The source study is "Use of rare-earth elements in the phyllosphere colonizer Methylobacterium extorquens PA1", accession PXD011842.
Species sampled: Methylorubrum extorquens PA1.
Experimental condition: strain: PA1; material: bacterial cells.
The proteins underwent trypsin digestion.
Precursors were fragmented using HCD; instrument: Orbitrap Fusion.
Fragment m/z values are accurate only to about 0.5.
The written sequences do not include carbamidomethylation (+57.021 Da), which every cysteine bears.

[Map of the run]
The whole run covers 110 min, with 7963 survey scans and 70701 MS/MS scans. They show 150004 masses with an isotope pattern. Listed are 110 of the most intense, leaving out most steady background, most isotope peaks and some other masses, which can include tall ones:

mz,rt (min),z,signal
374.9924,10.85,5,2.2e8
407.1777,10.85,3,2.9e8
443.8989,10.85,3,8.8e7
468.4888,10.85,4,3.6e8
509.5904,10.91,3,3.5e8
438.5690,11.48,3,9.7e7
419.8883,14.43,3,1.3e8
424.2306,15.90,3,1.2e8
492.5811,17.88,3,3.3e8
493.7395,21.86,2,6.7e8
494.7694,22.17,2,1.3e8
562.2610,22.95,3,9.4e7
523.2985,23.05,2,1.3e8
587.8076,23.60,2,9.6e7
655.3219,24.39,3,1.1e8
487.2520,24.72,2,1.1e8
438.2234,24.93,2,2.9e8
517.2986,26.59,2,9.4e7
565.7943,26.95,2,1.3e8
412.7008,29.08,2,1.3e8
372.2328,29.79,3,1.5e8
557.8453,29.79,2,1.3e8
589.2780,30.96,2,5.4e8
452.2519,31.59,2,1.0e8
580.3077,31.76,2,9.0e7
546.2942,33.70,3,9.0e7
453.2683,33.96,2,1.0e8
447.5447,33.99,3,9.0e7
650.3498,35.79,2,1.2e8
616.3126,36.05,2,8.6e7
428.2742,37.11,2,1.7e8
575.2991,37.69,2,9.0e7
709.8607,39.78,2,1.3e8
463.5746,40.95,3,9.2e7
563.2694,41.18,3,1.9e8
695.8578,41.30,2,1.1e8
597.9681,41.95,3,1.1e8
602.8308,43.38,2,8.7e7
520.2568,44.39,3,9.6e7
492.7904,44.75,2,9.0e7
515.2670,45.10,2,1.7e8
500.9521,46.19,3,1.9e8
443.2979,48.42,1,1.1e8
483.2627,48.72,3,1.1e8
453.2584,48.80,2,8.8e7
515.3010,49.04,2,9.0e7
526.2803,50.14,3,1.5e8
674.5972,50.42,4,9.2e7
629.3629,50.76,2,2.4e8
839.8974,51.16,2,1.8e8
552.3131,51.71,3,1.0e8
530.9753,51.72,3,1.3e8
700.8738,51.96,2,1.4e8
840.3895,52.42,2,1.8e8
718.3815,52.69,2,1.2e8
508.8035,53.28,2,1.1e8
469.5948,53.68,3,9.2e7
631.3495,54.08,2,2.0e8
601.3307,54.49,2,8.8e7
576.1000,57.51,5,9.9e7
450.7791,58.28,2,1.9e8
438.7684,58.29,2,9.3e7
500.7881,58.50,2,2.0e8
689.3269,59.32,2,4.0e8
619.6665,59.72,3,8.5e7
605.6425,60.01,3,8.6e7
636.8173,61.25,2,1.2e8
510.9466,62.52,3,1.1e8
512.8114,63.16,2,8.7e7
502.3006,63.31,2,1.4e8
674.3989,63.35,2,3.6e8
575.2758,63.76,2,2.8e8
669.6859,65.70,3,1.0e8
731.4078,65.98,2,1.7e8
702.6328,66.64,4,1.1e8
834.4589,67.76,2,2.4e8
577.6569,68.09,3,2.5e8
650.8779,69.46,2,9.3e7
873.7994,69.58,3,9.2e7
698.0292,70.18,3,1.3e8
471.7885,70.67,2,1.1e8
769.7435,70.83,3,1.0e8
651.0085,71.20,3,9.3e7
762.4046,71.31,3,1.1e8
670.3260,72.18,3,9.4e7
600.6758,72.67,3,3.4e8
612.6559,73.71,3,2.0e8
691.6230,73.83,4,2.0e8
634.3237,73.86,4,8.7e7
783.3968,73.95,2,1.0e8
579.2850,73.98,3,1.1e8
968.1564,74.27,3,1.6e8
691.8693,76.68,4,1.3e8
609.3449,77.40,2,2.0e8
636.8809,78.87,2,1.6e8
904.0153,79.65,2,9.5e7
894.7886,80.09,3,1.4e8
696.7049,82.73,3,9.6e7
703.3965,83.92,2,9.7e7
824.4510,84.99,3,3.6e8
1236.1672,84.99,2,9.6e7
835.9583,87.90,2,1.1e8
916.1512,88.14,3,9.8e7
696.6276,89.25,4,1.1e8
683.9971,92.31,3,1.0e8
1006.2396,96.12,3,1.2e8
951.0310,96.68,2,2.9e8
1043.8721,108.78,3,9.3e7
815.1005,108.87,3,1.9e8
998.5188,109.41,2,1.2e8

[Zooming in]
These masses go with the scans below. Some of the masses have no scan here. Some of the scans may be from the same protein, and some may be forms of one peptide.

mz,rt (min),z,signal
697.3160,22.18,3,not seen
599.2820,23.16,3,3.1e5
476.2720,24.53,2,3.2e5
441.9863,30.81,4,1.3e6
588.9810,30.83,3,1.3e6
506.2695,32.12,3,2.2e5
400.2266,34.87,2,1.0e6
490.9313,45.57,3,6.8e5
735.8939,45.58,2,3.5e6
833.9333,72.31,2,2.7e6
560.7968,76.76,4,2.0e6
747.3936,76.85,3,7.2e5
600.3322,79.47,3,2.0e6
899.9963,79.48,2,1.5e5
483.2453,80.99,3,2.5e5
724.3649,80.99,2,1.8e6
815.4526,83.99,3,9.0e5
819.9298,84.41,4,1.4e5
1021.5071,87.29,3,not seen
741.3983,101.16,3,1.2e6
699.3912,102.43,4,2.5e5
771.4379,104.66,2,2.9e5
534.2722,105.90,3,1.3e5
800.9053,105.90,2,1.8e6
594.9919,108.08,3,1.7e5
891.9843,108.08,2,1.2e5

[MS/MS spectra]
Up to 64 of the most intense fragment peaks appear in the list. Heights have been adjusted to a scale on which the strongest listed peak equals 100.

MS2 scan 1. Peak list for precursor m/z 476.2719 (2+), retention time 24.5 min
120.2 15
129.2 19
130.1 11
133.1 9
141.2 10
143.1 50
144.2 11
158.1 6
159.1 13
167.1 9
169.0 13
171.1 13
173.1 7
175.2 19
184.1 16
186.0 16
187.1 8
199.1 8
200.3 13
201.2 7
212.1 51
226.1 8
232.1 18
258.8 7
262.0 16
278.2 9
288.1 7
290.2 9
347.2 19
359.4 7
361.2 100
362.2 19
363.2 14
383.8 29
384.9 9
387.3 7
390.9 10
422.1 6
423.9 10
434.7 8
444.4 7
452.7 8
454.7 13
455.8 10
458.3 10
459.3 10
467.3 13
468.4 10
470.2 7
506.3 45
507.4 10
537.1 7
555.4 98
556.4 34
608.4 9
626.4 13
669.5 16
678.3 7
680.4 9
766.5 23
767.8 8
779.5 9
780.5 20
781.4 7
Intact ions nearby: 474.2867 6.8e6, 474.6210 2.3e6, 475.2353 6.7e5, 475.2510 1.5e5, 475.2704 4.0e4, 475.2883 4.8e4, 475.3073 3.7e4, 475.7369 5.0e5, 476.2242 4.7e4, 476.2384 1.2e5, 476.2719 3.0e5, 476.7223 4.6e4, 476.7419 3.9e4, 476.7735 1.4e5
Candidate: ANPNPAVIR
Posterior probability: 99%
From: Putative ornithine/diaminopimelate PLP-dependent decarboxylase (TK0001_2279, A0A2N9ANE4, Methylorubrum extorquens)
Ion assignments: 175.2 is y_1; 288.1 is y_2; 387.3 is y_3; 458.3 is y_4; 555.4 is y_5; 278.2 is y_5++; 669.5 is y_6; 766.5 is y_7; 383.8 is y_7++; 186.0 is b_2; 467.3 is precursor-H2O++; 556.4 is y_5 isotope

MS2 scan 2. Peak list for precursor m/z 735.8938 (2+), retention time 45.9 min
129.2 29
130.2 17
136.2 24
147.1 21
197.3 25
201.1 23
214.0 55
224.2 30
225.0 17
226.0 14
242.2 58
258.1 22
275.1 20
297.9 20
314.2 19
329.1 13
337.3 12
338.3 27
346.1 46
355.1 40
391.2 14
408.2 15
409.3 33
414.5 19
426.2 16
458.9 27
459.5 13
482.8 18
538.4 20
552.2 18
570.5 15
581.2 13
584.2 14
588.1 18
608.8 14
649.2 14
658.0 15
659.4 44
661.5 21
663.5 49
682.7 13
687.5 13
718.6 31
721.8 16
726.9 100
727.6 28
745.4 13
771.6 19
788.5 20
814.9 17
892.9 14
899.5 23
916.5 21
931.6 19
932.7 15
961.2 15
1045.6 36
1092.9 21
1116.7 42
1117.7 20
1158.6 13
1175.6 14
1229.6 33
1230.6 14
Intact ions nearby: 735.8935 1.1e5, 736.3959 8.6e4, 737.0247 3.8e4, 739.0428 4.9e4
Candidate: QLIAEQEAEIAQK
Posterior probability: 99%
From: Uncharacterized protein (BK022_07870, A0A1S1P7I6, Methylorubrum extorquens)
Ion assignments: 147.1 is y_1; 275.1 is y_2; 346.1 is y_3; 459.5 is y_4; 659.4 is y_6; 788.5 is y_7; 916.5 is y_8; 458.9 is y_8++; 1045.6 is y_9; 1116.7 is y_10; 1229.6 is y_11; 242.2 is b_2; 355.1 is b_3; 426.2 is b_4; 129.2 is y_1-H2O; 258.1 is y_2-NH3; 329.1 is y_3-NH3; 899.5 is y_8-NH3; 224.2 is b_2-H2O; 337.3 is b_3-H2O; 338.3 is b_3-NH3; 408.2 is b_4-H2O; 409.3 is b_4-NH3; 538.4 is b_5-NH3; 214.0 is a_2; 726.9 is precursor-H2O++; 1117.7 is y_10 isotope; 1230.6 is y_11 isotope

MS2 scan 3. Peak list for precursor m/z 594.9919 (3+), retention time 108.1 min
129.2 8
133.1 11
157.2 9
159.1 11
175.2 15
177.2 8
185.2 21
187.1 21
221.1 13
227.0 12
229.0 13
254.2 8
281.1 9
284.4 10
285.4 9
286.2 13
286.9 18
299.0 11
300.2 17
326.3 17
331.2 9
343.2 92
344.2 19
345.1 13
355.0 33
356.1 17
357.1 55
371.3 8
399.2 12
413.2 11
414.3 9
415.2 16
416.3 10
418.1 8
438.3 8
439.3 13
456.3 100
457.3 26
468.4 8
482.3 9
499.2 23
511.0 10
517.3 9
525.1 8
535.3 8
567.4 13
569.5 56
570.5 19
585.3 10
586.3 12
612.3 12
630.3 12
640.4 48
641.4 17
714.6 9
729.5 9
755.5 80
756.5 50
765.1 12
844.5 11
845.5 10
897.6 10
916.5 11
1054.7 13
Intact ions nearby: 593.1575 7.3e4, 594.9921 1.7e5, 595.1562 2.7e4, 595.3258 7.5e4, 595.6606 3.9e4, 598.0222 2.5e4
Candidate: GSADSVLVDAIDAILPAR
Posterior probability: 99%
From: Glutamate--tRNA ligase 1 (gltX1, A9W910, Methylorubrum extorquens)
Ion assignments: 175.2 is y_1; 343.2 is y_3; 456.3 is y_4; 569.5 is y_5; 640.4 is y_6; 755.5 is y_7; 1054.7 is y_10; 331.2 is b_4; 418.1 is b_5; 517.3 is b_6; 630.3 is b_7; 729.5 is b_8; 844.5 is b_9; 157.2 is y_1-H2O; 438.3 is y_4-H2O; 439.3 is y_4-NH3; 499.2 is b_6-H2O; 612.3 is b_7-H2O; 457.3 is y_4 isotope; 570.5 is y_5 isotope; 641.4 is y_6 isotope; 756.5 is y_7 isotope

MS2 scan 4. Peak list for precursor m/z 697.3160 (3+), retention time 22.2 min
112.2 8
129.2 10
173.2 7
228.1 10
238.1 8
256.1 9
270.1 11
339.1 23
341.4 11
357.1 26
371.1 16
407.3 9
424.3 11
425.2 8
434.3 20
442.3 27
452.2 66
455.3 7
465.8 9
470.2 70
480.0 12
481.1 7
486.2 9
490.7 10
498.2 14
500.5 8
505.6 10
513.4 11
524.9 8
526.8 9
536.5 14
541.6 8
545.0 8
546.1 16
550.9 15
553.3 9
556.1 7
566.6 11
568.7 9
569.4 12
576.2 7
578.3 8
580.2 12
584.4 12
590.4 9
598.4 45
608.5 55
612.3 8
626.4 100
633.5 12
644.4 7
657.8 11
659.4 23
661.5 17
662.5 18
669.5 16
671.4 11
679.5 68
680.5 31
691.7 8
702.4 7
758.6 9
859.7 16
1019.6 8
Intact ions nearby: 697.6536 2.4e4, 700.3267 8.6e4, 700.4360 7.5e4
Candidate: KGCDHGQCGACTVLVNGTR
Posterior probability: 90%
From: (2Fe-2S)-binding protein (BK022_15770, A0A1S1NYV0, Methylorubrum extorquens)
Ion assignments: 659.4 is y_6; 758.6 is y_7; 859.7 is y_8; 1019.6 is y_9; 546.1 is y_10++; 598.4 is b_5; 536.5 is b_10++; 657.8 is b_12-H2O++; 691.7 is precursor-H2O+++

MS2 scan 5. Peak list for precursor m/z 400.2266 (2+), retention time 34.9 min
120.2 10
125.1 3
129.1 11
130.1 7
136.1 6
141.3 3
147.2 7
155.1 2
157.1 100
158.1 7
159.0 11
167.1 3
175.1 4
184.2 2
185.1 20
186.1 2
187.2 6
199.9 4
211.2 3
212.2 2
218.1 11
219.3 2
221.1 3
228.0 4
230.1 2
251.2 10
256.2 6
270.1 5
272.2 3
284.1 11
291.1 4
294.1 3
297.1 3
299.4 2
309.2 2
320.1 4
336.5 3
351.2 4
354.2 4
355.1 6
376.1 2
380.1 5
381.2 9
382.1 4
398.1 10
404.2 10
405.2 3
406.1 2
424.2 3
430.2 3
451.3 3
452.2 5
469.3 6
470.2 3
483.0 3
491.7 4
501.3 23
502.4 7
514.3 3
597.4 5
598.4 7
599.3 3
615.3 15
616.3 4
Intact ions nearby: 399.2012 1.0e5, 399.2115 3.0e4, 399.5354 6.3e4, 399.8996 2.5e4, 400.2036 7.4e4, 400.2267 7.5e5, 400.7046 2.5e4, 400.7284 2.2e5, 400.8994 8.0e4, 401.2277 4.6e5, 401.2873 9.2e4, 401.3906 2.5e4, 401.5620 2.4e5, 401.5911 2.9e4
Candidate: AINPWAK
Posterior probability: 98%
From: Cobalamin biosynthesis protein CobW (BK022_17555, A0A1S1P1V2, Methylorubrum extorquens)
Ion assignments: 147.2 is y_1; 218.1 is y_2; 404.2 is y_3; 501.3 is y_4; 251.2 is y_4++; 615.3 is y_5; 185.1 is b_2; 129.1 is y_1-H2O; 167.1 is b_2-H2O; 157.1 is a_2; 159.0 is W immonium; 405.2 is y_3 isotope; 502.4 is y_4 isotope; 616.3 is y_5 isotope

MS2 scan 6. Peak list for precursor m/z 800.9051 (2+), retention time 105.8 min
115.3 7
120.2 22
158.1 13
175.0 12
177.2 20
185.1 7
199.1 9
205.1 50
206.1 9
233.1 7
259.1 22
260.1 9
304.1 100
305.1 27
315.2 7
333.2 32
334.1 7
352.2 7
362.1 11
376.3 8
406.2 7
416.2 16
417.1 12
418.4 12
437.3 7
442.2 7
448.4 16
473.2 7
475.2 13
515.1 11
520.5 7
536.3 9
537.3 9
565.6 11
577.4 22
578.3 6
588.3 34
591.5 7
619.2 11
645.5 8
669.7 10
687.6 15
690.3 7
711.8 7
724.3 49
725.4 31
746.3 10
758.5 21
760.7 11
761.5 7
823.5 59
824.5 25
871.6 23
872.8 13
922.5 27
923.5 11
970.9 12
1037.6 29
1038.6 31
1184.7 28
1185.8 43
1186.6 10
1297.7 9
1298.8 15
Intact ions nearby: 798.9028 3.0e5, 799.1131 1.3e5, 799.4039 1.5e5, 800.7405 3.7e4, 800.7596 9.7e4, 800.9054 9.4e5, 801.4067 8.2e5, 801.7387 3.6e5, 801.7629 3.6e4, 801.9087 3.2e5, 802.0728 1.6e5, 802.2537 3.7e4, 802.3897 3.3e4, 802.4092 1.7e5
Candidate: GFVLFDVVFEDGTR
Posterior probability: 99%
From: Uncharacterized protein (BK022_07870, A0A1S1P7I6, Methylorubrum extorquens)
Ion assignments: 175.0 is y_1; 333.2 is y_3; 448.4 is y_4; 577.4 is y_5; 724.3 is y_6; 823.5 is y_7; 922.5 is y_8; 1037.6 is y_9; 1184.7 is y_10; 1297.7 is y_11; 205.1 is b_2; 304.1 is b_3; 315.2 is y_3-H2O; 177.2 is a_2; 536.3 is a_5; 120.2 is F immonium; 578.3 is y_5 isotope; 824.5 is y_7 isotope; 923.5 is y_8 isotope

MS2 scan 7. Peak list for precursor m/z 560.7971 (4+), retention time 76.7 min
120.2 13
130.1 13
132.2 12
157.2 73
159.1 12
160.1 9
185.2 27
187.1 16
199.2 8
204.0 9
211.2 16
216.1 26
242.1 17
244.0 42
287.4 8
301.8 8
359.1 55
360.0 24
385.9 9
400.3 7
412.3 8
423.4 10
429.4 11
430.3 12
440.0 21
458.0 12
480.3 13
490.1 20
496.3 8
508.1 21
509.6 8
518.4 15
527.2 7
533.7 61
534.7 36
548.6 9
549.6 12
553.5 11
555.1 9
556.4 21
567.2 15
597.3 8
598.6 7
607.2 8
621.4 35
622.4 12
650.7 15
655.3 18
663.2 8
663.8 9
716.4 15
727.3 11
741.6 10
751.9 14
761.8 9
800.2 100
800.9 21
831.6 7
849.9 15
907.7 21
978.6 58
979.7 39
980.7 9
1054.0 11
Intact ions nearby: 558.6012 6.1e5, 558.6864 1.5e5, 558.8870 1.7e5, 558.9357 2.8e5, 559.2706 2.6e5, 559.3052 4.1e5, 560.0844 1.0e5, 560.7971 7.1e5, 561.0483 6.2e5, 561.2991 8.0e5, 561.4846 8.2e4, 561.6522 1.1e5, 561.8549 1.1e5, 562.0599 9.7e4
Candidate: ALGWDVPAMAHIPLIHGADGAK
Posterior probability: 90%
From: Glutamate--tRNA ligase 1 (gltX1, A9W910, Methylorubrum extorquens)
Ion assignments: 518.4 is y_6; 655.3 is y_7; 978.6 is y_10; 650.7 is y_13++; 751.9 is y_15++; 800.2 is y_16++; 533.7 is y_16+++; 849.9 is y_17++; 185.2 is b_2; 242.1 is b_3; 130.1 is y_1-NH3; 157.2 is a_2; 400.3 is a_4; 556.4 is precursor-H2O++++; 159.1 is W immonium; 979.7 is y_10 isotope

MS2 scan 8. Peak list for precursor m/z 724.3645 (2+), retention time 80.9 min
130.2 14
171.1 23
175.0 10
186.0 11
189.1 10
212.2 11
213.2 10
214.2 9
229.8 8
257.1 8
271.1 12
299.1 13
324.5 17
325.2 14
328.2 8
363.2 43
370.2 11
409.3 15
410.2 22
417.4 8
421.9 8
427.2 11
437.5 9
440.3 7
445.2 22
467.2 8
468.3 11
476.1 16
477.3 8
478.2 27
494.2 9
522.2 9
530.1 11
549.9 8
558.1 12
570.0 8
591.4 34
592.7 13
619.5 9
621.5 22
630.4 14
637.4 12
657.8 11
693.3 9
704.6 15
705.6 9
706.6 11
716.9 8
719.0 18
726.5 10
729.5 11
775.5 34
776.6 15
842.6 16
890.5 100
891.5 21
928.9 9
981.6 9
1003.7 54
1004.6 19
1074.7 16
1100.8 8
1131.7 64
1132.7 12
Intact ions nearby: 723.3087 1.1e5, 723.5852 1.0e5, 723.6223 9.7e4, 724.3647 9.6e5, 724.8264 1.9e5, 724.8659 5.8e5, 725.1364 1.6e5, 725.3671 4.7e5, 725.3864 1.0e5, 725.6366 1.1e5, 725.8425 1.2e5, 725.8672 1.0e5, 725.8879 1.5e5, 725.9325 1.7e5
Candidate: STQGAIDAILDGMR
Posterior probability: 99%
From: Glutamate--tRNA ligase 1 (gltX1, A9W910, Methylorubrum extorquens)
Ion assignments: 363.2 is y_3; 478.2 is y_4; 591.4 is y_5; 704.6 is y_6; 775.5 is y_7; 890.5 is y_8; 1003.7 is y_9; 1074.7 is y_10; 1131.7 is y_11; 630.4 is y_12++; 189.1 is b_2; 445.2 is b_5; 171.1 is b_2-H2O; 427.2 is b_5-H2O; 417.4 is a_5; 776.6 is y_7 isotope; 891.5 is y_8 isotope; 1004.6 is y_9 isotope; 1132.7 is y_11 isotope

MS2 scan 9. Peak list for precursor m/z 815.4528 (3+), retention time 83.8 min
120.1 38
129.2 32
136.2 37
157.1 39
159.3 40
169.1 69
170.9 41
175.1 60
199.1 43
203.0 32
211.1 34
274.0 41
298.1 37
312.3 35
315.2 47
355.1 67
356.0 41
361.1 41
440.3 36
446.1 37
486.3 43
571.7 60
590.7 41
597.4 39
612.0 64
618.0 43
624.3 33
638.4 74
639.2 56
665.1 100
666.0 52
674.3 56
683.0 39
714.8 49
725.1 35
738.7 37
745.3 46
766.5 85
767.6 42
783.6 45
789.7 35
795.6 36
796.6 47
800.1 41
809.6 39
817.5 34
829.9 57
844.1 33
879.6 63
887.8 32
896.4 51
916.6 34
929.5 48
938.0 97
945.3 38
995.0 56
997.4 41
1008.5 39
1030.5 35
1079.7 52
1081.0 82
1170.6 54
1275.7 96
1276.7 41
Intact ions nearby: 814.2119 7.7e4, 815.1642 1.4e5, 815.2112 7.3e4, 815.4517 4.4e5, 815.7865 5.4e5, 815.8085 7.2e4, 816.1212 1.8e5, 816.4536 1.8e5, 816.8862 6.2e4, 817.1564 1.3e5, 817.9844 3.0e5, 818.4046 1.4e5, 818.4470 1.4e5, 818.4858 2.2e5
Candidate: SDASPLAASQKIPVTVLTGYLGAGK
Posterior probability: 90%
From: Cobalamin biosynthesis protein CobW (BK022_17555, A0A1S1P1V2, Methylorubrum extorquens)
Ion assignments: 766.5 is y_8; 879.6 is y_9; 1079.7 is y_11; 1275.7 is y_13; 638.4 is y_13++; 203.0 is b_2; 361.1 is b_4; 783.6 is b_16++; 129.2 is y_1-H2O; 175.1 is a_2; 809.6 is precursor-H2O+++; 136.2 is Y immonium; 767.6 is y_8 isotope; 1276.7 is y_13 isotope

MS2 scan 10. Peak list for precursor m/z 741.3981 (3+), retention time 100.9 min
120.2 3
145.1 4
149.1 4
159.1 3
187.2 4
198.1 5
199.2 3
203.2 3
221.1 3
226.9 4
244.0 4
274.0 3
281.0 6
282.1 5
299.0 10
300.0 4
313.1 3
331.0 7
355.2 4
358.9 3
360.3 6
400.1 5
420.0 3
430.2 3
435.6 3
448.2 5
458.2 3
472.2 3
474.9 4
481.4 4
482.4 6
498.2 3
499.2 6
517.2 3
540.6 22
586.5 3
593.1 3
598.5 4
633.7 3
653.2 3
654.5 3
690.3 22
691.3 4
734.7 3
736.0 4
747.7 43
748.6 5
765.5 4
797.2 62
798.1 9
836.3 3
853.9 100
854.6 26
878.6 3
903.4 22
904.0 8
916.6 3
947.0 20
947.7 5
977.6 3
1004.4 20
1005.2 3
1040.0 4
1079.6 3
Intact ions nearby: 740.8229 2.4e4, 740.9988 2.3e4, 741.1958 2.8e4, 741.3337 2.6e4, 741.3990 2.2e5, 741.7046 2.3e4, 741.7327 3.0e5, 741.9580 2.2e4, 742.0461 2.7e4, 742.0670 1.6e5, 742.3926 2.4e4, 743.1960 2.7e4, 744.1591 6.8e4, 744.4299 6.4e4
Compared with scan 3, the neutral mass is about 439.22 Da heavier. The peaks in common include scan 3's b_4 and b_6. Moved by the same mass: scan 3's y_6 to 1079.6 (y_10 here).
Candidate: GSADSVLVDAIDAILPARGPER
Posterior probability: 99%
From: Glutamate--tRNA ligase 1 (gltX1, A9W910, Methylorubrum extorquens)
Ion assignments: 458.2 is y_4; 1079.6 is y_10; 540.6 is y_10++; 654.5 is y_12++; 690.3 is y_13++; 747.7 is y_14++; 797.2 is y_15++; 853.9 is y_16++; 903.4 is y_17++; 947.0 is y_18++; 1004.4 is y_19++; 145.1 is b_2; 331.0 is b_4; 517.2 is b_6; 198.1 is b_3-H2O; 313.1 is b_4-H2O; 499.2 is b_6-H2O

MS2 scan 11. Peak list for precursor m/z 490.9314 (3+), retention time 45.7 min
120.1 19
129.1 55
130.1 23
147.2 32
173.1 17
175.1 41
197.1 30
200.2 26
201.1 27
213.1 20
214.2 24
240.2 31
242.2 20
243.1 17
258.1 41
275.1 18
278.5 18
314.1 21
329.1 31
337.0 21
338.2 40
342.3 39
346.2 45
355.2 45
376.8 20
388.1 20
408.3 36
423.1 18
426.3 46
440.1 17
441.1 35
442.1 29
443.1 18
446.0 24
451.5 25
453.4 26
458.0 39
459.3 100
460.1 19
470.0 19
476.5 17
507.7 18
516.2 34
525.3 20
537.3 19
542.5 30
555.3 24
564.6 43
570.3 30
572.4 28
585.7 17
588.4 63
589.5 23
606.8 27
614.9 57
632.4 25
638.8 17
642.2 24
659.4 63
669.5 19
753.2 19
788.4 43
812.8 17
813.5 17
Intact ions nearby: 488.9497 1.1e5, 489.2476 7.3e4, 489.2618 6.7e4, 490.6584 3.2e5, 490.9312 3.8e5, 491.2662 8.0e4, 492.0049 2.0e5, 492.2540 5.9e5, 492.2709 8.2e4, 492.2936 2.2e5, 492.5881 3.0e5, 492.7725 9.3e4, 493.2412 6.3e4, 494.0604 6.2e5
Same neutral mass as scan 2, at another charge and at about the same time. Shared peaks include that scan's b_3, b_4, y_1, y_2, y_3, y_4, y_6 and y_7.
Candidate: QLIAEQEAEIAQK
Posterior probability: 99%
From: Uncharacterized protein (BK022_07870, A0A1S1P7I6, Methylorubrum extorquens)
Ion assignments: 147.2 is y_1; 275.1 is y_2; 346.2 is y_3; 459.3 is y_4; 588.4 is y_5; 659.4 is y_6; 788.4 is y_7; 242.2 is b_2; 355.2 is b_3; 426.3 is b_4; 555.3 is b_5; 342.3 is b_6++; 129.1 is y_1-H2O; 570.3 is y_5-H2O; 408.3 is b_4-H2O; 537.3 is b_5-H2O; 589.5 is y_5 isotope

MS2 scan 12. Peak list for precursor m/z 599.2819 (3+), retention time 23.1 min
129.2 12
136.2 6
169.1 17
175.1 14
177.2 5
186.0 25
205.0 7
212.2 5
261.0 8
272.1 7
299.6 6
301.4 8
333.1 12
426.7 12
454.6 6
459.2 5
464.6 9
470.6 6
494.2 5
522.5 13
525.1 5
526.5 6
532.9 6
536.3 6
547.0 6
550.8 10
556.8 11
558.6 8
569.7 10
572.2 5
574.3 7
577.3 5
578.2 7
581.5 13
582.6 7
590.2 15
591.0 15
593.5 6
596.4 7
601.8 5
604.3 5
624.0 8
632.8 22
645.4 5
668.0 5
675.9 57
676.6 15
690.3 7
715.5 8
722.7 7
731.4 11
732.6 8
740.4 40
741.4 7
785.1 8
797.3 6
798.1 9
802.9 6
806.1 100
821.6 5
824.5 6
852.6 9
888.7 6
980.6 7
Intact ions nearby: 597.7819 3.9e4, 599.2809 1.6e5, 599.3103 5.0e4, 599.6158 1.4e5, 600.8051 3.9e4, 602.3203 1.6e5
Candidate: GQMESGAAHYQTFGRR
Posterior probability: 99%
From: Uncharacterized protein (KEC54_26365, A0AAX3WGP2, Methylorubrum extorquens)
Ion assignments: 175.1 is y_1; 532.9 is y_8++; 632.8 is y_11++; 675.9 is y_12++; 740.4 is y_13++; 806.1 is y_14++; 186.0 is b_2; 590.2 is b_6; 731.4 is y_13-H2O++; 169.1 is b_2-NH3

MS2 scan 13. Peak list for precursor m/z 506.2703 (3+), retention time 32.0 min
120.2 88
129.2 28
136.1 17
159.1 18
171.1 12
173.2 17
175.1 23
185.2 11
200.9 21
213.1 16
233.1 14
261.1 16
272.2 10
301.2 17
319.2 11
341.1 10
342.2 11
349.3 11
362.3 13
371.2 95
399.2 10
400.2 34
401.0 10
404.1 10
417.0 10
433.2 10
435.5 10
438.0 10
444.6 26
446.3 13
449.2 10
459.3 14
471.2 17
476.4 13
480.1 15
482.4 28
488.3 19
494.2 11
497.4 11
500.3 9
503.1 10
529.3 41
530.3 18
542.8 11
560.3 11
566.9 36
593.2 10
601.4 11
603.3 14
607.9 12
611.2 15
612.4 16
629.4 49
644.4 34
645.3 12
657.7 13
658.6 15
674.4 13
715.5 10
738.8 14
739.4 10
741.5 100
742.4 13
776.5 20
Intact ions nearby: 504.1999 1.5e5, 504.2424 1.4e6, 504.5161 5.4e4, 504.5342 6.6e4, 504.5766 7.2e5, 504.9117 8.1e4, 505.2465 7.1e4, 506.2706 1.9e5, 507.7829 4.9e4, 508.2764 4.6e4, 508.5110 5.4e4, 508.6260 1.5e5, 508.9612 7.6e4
Candidate: CKGIVAFPDEPKR
Posterior probability: 99%
From: Cobalamin biosynthesis protein CobW (BK022_17555, A0A1S1P1V2, Methylorubrum extorquens)
Ion assignments: 175.1 is y_1; 400.2 is y_3; 529.3 is y_4; 644.4 is y_5; 741.5 is y_6; 371.2 is y_6++; 459.3 is b_4; 629.4 is b_6; 776.5 is b_7; 607.9 is b_11++; 272.2 is b_2-NH3; 261.1 is a_2; 120.2 is F immonium; 401.0 is y_3 isotope; 530.3 is y_4 isotope; 645.3 is y_5 isotope; 742.4 is y_6 isotope

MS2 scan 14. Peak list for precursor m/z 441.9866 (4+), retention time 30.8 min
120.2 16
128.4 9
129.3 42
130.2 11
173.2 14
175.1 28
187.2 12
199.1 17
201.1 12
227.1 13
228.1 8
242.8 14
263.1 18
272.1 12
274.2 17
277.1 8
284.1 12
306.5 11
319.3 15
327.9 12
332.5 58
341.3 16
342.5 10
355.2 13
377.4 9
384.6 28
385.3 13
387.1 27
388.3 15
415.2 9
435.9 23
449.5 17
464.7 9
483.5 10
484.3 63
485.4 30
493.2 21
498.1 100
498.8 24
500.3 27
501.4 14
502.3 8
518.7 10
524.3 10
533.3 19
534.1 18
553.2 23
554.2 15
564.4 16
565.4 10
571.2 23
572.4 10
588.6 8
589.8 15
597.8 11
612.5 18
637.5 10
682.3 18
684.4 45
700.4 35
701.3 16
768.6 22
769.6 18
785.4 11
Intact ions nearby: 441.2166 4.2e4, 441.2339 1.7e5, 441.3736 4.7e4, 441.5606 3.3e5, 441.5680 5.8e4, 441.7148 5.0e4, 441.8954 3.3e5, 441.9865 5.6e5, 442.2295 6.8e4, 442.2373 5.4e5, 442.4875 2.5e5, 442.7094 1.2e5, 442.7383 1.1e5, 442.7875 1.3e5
Candidate: DRDPSEAPEGVKPVIR
Posterior probability: 99%
From: Glutamate--tRNA ligase 1 (gltX1, A9W910, Methylorubrum extorquens)
Ion assignments: 175.1 is y_1; 612.5 is y_5; 768.6 is y_7; 449.5 is y_8++; 498.1 is y_9++; 332.5 is y_9+++; 533.3 is y_10++; 597.8 is y_11++; 272.1 is b_2; 571.2 is b_5; 700.4 is b_6; 553.2 is b_5-H2O; 682.3 is b_6-H2O; 242.8 is b_4++ or y_4++; 387.1 is b_3 or y_3; 484.3 is y_4 or b_4; 701.3 is b_6 isotope

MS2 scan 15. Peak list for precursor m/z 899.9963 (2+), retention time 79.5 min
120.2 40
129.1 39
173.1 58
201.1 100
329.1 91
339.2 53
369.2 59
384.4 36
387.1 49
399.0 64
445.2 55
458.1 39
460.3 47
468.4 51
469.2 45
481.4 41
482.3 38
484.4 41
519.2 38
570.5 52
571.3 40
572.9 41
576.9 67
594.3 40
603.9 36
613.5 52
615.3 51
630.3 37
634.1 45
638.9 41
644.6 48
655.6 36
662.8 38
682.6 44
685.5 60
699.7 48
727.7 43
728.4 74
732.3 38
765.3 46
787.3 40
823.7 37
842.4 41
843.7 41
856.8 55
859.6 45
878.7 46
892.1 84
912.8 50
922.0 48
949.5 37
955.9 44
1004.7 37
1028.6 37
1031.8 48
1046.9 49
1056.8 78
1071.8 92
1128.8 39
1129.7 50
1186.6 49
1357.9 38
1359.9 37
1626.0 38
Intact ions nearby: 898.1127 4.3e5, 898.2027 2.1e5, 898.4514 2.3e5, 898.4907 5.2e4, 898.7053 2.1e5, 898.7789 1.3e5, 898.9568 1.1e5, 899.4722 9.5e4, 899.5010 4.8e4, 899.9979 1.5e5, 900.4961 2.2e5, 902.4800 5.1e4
Candidate: VTWANRDLDDLVLLR
Posterior probability: 99%
From: Glutamate--tRNA ligase 1 (gltX1, A9W910, Methylorubrum extorquens)
Ion assignments: 613.5 is y_5; 843.7 is y_7; 1071.8 is y_9; 201.1 is b_2; 387.1 is b_3; 458.1 is b_4; 1186.6 is b_10; 369.2 is b_3-H2O; 173.1 is a_2; 728.4 is b_6 or y_6

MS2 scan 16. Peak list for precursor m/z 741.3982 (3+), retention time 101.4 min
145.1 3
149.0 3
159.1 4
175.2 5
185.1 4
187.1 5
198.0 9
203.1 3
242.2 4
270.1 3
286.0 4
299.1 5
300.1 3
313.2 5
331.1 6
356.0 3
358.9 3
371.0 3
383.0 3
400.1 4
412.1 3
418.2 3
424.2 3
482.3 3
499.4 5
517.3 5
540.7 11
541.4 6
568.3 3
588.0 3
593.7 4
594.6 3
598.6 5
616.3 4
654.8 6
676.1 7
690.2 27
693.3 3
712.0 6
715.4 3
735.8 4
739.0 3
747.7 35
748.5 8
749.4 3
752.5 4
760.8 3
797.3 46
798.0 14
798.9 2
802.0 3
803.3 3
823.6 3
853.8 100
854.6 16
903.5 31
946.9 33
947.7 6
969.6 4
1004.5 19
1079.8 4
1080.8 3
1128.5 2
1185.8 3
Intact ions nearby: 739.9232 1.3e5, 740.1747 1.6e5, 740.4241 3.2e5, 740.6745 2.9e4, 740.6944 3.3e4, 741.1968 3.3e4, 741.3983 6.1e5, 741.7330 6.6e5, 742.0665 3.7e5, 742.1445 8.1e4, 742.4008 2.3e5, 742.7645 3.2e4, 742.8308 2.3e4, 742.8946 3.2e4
The same precursor as scan 10 and at about the same time. Shared peaks include that scan's y_10++, y_13++, y_14++, y_15++, y_16++, y_17++, y_18++ and y_19++.
Candidate: GSADSVLVDAIDAILPARGPER
Posterior probability: 99%
From: Glutamate--tRNA ligase 1 (gltX1, A9W910, Methylorubrum extorquens)
Ion assignments: 175.2 is y_1; 1079.8 is y_10; 540.7 is y_10++; 690.2 is y_13++; 747.7 is y_14++; 797.3 is y_15++; 853.8 is y_16++; 903.5 is y_17++; 946.9 is y_18++; 1004.5 is y_19++; 145.1 is b_2; 331.1 is b_4; 418.2 is b_5; 517.3 is b_6; 198.0 is b_3-H2O; 313.2 is b_4-H2O; 1080.8 is y_10 isotope

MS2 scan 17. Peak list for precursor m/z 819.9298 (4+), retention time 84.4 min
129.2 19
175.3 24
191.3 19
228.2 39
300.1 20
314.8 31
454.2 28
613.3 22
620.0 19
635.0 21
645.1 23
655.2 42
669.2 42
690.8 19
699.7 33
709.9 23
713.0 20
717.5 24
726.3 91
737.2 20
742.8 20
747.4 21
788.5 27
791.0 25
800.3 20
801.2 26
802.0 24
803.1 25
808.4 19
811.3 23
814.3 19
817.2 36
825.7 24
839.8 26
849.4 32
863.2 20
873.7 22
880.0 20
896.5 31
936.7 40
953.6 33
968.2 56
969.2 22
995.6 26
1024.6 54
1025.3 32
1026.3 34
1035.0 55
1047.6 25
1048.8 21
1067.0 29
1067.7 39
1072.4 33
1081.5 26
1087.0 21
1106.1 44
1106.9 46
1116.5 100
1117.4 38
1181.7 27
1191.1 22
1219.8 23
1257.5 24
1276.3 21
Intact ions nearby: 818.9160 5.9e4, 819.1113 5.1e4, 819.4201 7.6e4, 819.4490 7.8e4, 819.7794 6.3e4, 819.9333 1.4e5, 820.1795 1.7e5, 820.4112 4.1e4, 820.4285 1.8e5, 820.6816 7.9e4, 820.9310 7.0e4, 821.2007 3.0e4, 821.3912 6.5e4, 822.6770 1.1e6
Candidate: RVPMEILGGLDGDEPARQLIAEQEAEIAQK
Posterior probability: 99%
From: Uncharacterized protein (BK022_07870, A0A1S1P7I6, Methylorubrum extorquens)
Ion assignments: 788.5 is y_7; 1116.5 is y_10; 814.3 is y_14++; 849.4 is y_15++; 699.7 is y_19+++; 1106.1 is y_20++; 1191.1 is y_22++; 1219.8 is y_23++; 1276.3 is y_24++; 613.3 is b_5; 726.3 is b_6; 896.5 is b_8; 953.6 is b_9; 1181.7 is b_11; 620.0 is b_12++; 968.2 is b_18++; 1024.6 is b_19++; 1081.5 is b_20++; 873.7 is b_24+++; 228.2 is a_2; 1117.4 is y_10 isotope

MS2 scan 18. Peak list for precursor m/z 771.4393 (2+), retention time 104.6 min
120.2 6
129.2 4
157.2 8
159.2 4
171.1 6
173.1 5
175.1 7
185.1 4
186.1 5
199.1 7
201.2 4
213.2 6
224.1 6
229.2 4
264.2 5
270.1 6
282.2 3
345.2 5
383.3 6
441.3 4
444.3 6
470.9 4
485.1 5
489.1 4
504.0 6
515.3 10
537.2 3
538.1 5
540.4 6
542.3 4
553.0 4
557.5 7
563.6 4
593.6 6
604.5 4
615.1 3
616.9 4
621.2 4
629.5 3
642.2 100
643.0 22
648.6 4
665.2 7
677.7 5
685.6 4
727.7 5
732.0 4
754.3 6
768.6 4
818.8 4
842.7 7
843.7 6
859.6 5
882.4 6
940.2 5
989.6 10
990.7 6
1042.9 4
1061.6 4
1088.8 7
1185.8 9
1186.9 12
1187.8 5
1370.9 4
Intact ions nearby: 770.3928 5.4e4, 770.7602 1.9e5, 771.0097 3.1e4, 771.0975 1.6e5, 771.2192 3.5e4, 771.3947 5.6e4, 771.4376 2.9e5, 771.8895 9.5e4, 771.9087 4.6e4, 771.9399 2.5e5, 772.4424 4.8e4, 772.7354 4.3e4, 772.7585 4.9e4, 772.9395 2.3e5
Candidate: ATSPPVFDVLAVLGR
Posterior probability: 99%
From: Glutamate--tRNA ligase 1 (gltX1, A9W910, Methylorubrum extorquens)
Ion assignments: 175.1 is y_1; 345.2 is y_3; 444.3 is y_4; 515.3 is y_5; 842.7 is y_8; 989.6 is y_9; 1088.8 is y_10; 1185.8 is y_11; 642.2 is y_12++; 173.1 is b_2; 157.2 is y_1-H2O; 120.2 is F immonium; 990.7 is y_9 isotope

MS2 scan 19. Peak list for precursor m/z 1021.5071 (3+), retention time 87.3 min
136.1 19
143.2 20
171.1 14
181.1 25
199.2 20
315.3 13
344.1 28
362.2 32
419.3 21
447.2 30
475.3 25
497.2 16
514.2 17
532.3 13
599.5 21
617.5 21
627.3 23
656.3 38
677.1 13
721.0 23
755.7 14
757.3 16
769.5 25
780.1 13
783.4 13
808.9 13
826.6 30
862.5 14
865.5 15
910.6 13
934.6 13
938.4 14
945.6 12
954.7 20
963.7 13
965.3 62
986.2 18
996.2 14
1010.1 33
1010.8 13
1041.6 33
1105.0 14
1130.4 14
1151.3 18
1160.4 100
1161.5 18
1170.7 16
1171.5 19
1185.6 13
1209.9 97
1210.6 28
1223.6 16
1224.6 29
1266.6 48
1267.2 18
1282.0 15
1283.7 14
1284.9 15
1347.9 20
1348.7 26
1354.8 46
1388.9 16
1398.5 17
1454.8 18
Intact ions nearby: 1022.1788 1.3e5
Candidate: GLPTYIVGQDGQGHWVALESQGLGGGYFR
Posterior probability: 99%
From: RAG2 PHD domain containing protein (KEC54_25435, A0AAX3WDQ5, Methylorubrum extorquens)
Ion assignments: 599.5 is y_5; 656.3 is y_6; 769.5 is y_7; 826.6 is y_8; 954.7 is y_9; 1041.6 is y_10; 1170.7 is y_11; 1283.7 is y_12; 1354.8 is y_13; 1010.1 is y_19++; 1160.4 is y_22++; 1209.9 is y_23++; 1266.6 is y_24++; 1347.9 is y_25++; 1398.5 is y_26++; 965.3 is y_27+++; 171.1 is b_2; 532.3 is b_5; 1151.3 is y_22-H2O++; 143.2 is a_2; 617.5 is a_6; 136.1 is Y immonium

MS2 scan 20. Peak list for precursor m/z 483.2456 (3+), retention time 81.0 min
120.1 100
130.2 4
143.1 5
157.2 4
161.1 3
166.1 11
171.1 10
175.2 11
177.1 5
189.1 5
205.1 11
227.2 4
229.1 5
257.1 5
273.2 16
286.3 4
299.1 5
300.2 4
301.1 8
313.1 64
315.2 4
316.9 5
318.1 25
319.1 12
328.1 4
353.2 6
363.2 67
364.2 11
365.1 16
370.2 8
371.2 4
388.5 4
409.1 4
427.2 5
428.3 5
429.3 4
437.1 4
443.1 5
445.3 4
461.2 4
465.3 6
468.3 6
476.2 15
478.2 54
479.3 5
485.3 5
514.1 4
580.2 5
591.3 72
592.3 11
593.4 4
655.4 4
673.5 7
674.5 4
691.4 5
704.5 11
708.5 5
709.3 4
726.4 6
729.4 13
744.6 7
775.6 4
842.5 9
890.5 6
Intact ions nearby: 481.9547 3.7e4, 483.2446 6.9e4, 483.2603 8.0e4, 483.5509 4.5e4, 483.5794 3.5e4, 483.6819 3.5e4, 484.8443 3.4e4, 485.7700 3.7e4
The same neutral mass as scan 8, in a different charge state and at about the same time. The peaks in common include scan 8's b_2, b_5, y_3, y_4, y_5, y_6, y_7 and y_8.
Candidate: STQGAIDAILDGMR
Posterior probability: 99%
From: Glutamate--tRNA ligase 1 (gltX1, A9W910, Methylorubrum extorquens)
Ion assignments: 175.2 is y_1; 363.2 is y_3; 478.2 is y_4; 591.3 is y_5; 704.5 is y_6; 775.6 is y_7; 388.5 is y_7++; 890.5 is y_8; 189.1 is b_2; 445.3 is b_5; 673.5 is b_7; 744.6 is b_8; 157.2 is y_1-H2O; 171.1 is b_2-H2O; 427.2 is b_5-H2O; 161.1 is a_2; 364.2 is y_3 isotope; 479.3 is y_4 isotope; 592.3 is y_5 isotope

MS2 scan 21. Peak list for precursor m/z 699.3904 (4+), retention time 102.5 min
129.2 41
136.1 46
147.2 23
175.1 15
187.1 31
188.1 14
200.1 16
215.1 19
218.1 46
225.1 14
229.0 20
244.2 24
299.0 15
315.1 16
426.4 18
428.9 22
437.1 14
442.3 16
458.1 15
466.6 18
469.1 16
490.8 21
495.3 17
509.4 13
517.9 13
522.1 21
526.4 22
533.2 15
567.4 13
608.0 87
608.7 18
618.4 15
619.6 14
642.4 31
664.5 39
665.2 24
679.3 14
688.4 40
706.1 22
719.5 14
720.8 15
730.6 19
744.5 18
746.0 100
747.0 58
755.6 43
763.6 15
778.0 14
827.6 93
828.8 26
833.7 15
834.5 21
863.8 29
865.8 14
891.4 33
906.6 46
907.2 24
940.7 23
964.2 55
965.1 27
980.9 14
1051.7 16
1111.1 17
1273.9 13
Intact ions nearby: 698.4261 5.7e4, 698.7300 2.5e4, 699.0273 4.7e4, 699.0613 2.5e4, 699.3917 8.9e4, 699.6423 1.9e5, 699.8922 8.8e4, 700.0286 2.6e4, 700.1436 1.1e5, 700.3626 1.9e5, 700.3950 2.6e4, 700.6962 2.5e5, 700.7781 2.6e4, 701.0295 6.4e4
Candidate: AKTLVELLDSAYYLYAPRPLALDAK
Posterior probability: 99%
From: Glutamate--tRNA ligase 1 (gltX1, A9W910, Methylorubrum extorquens)
Ion assignments: 147.2 is y_1; 218.1 is y_2; 442.3 is y_8++; 980.9 is y_9; 1051.7 is y_10; 526.4 is y_10++; 608.0 is y_11++; 664.5 is y_12++; 746.0 is y_13++; 827.6 is y_14++; 906.6 is y_16++; 964.2 is y_17++; 642.4 is b_6; 755.6 is b_7; 129.2 is y_1-H2O; 200.1 is b_2 or y_2-H2O; 136.1 is Y immonium

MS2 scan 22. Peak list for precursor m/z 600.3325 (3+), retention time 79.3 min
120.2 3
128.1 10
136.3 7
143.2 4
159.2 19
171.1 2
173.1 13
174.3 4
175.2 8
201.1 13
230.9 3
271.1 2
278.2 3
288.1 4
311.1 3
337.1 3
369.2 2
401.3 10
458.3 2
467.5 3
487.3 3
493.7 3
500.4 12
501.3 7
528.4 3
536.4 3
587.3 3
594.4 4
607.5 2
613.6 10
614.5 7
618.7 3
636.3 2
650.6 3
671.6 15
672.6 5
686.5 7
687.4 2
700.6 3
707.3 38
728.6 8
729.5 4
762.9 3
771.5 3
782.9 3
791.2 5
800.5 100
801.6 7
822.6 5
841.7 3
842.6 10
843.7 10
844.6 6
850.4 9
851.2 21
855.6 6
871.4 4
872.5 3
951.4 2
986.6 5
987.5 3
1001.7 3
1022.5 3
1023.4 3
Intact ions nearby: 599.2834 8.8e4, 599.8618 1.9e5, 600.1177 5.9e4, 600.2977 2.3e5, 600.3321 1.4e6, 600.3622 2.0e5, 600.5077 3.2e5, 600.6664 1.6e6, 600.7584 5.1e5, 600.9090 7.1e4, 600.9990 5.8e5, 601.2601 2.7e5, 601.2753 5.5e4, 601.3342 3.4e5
The same neutral mass as scan 15, in a different charge state and at about the same time. Recurring here: that scan's b_2, b_4 and y_5.
Candidate: VTWANRDLDDLVLLR
Posterior probability: 99%
From: Glutamate--tRNA ligase 1 (gltX1, A9W910, Methylorubrum extorquens)
Ion assignments: 175.2 is y_1; 401.3 is y_3; 500.4 is y_4; 613.6 is y_5; 671.6 is y_11++; 707.3 is y_12++; 850.4 is y_14++; 201.1 is b_2; 458.3 is b_4; 650.6 is b_11++; 173.1 is a_2; 843.7 is y_7 or b_7; 159.2 is W immonium

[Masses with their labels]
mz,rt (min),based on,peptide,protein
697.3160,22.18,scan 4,KGCDHGQCGACTVLVNGTR,(2Fe-2S)-binding protein (A0A1S1NYV0)
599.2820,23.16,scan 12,GQMESGAAHYQTFGRR,Uncharacterized protein (A0AAX3WGP2)
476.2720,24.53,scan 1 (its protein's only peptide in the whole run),ANPNPAVIR,Putative ornithine/diaminopimelate PLP-dependent decarboxylase (A0A2N9ANE4) (rests on one peptide)
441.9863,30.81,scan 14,DRDPSEAPEGVKPVIR,gltX1
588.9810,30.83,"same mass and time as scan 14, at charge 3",DRDPSEAPEGVKPVIR,gltX1
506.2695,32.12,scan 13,CKGIVAFPDEPKR,Cobalamin biosynthesis protein CobW (A0A1S1P1V2)
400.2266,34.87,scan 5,AINPWAK,Cobalamin biosynthesis protein CobW (A0A1S1P1V2)
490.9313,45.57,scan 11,QLIAEQEAEIAQK,Uncharacterized protein (A0A1S1P7I6)
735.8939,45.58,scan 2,QLIAEQEAEIAQK,Uncharacterized protein (A0A1S1P7I6)
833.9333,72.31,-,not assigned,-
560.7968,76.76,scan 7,ALGWDVPAMAHIPLIHGADGAK,gltX1
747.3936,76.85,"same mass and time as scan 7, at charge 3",ALGWDVPAMAHIPLIHGADGAK,gltX1
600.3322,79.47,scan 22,VTWANRDLDDLVLLR,gltX1
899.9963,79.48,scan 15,VTWANRDLDDLVLLR,gltX1
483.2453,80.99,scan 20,STQGAIDAILDGMR,gltX1
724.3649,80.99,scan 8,STQGAIDAILDGMR,gltX1
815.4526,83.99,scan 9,SDASPLAASQKIPVTVLTGYLGAGK,Cobalamin biosynthesis protein CobW (A0A1S1P1V2)
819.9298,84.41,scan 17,RVPMEILGGLDGDEPARQLIAEQEAEIAQK,Uncharacterized protein (A0A1S1P7I6)
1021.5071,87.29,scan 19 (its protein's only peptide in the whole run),GLPTYIVGQDGQGHWVALESQGLGGGYFR,RAG2 PHD domain containing protein (A0AAX3WDQ5) (rests on one peptide)
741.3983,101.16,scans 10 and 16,GSADSVLVDAIDAILPARGPER,gltX1
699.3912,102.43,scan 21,AKTLVELLDSAYYLYAPRPLALDAK,gltX1
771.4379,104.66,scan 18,ATSPPVFDVLAVLGR,gltX1
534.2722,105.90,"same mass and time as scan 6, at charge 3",GFVLFDVVFEDGTR,Uncharacterized protein (A0A1S1P7I6)
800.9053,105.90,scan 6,GFVLFDVVFEDGTR,Uncharacterized protein (A0A1S1P7I6)
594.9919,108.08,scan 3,GSADSVLVDAIDAILPAR,gltX1
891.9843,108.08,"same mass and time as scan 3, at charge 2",GSADSVLVDAIDAILPAR,gltX1

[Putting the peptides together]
- Scans 2, 6, 11 and 17: 3 peptides of Uncharacterized protein (BK022_07870, A0A1S1P7I6, Methylorubrum extorquens). These scans cover residues 13-26 and 31-60 of its 83 residues.
- Scans 3, 7, 8, 10, 14, 15, 16, 18, 20, 21 and 22: 8 peptides of Glutamate--tRNA ligase 1 (gltX1, A9W910, Methylorubrum extorquens). These scans cover residues 51-64, 129-144, 163-177, 219-240, 316-337, 362-386 and 447-461 of its 474 residues.
- Scans 5, 9 and 13: 3 peptides of Cobalamin biosynthesis protein CobW (BK022_17555, A0A1S1P1V2, Methylorubrum extorquens). These scans cover residues 2-26, 182-188 and 267-279 of its 328 residues.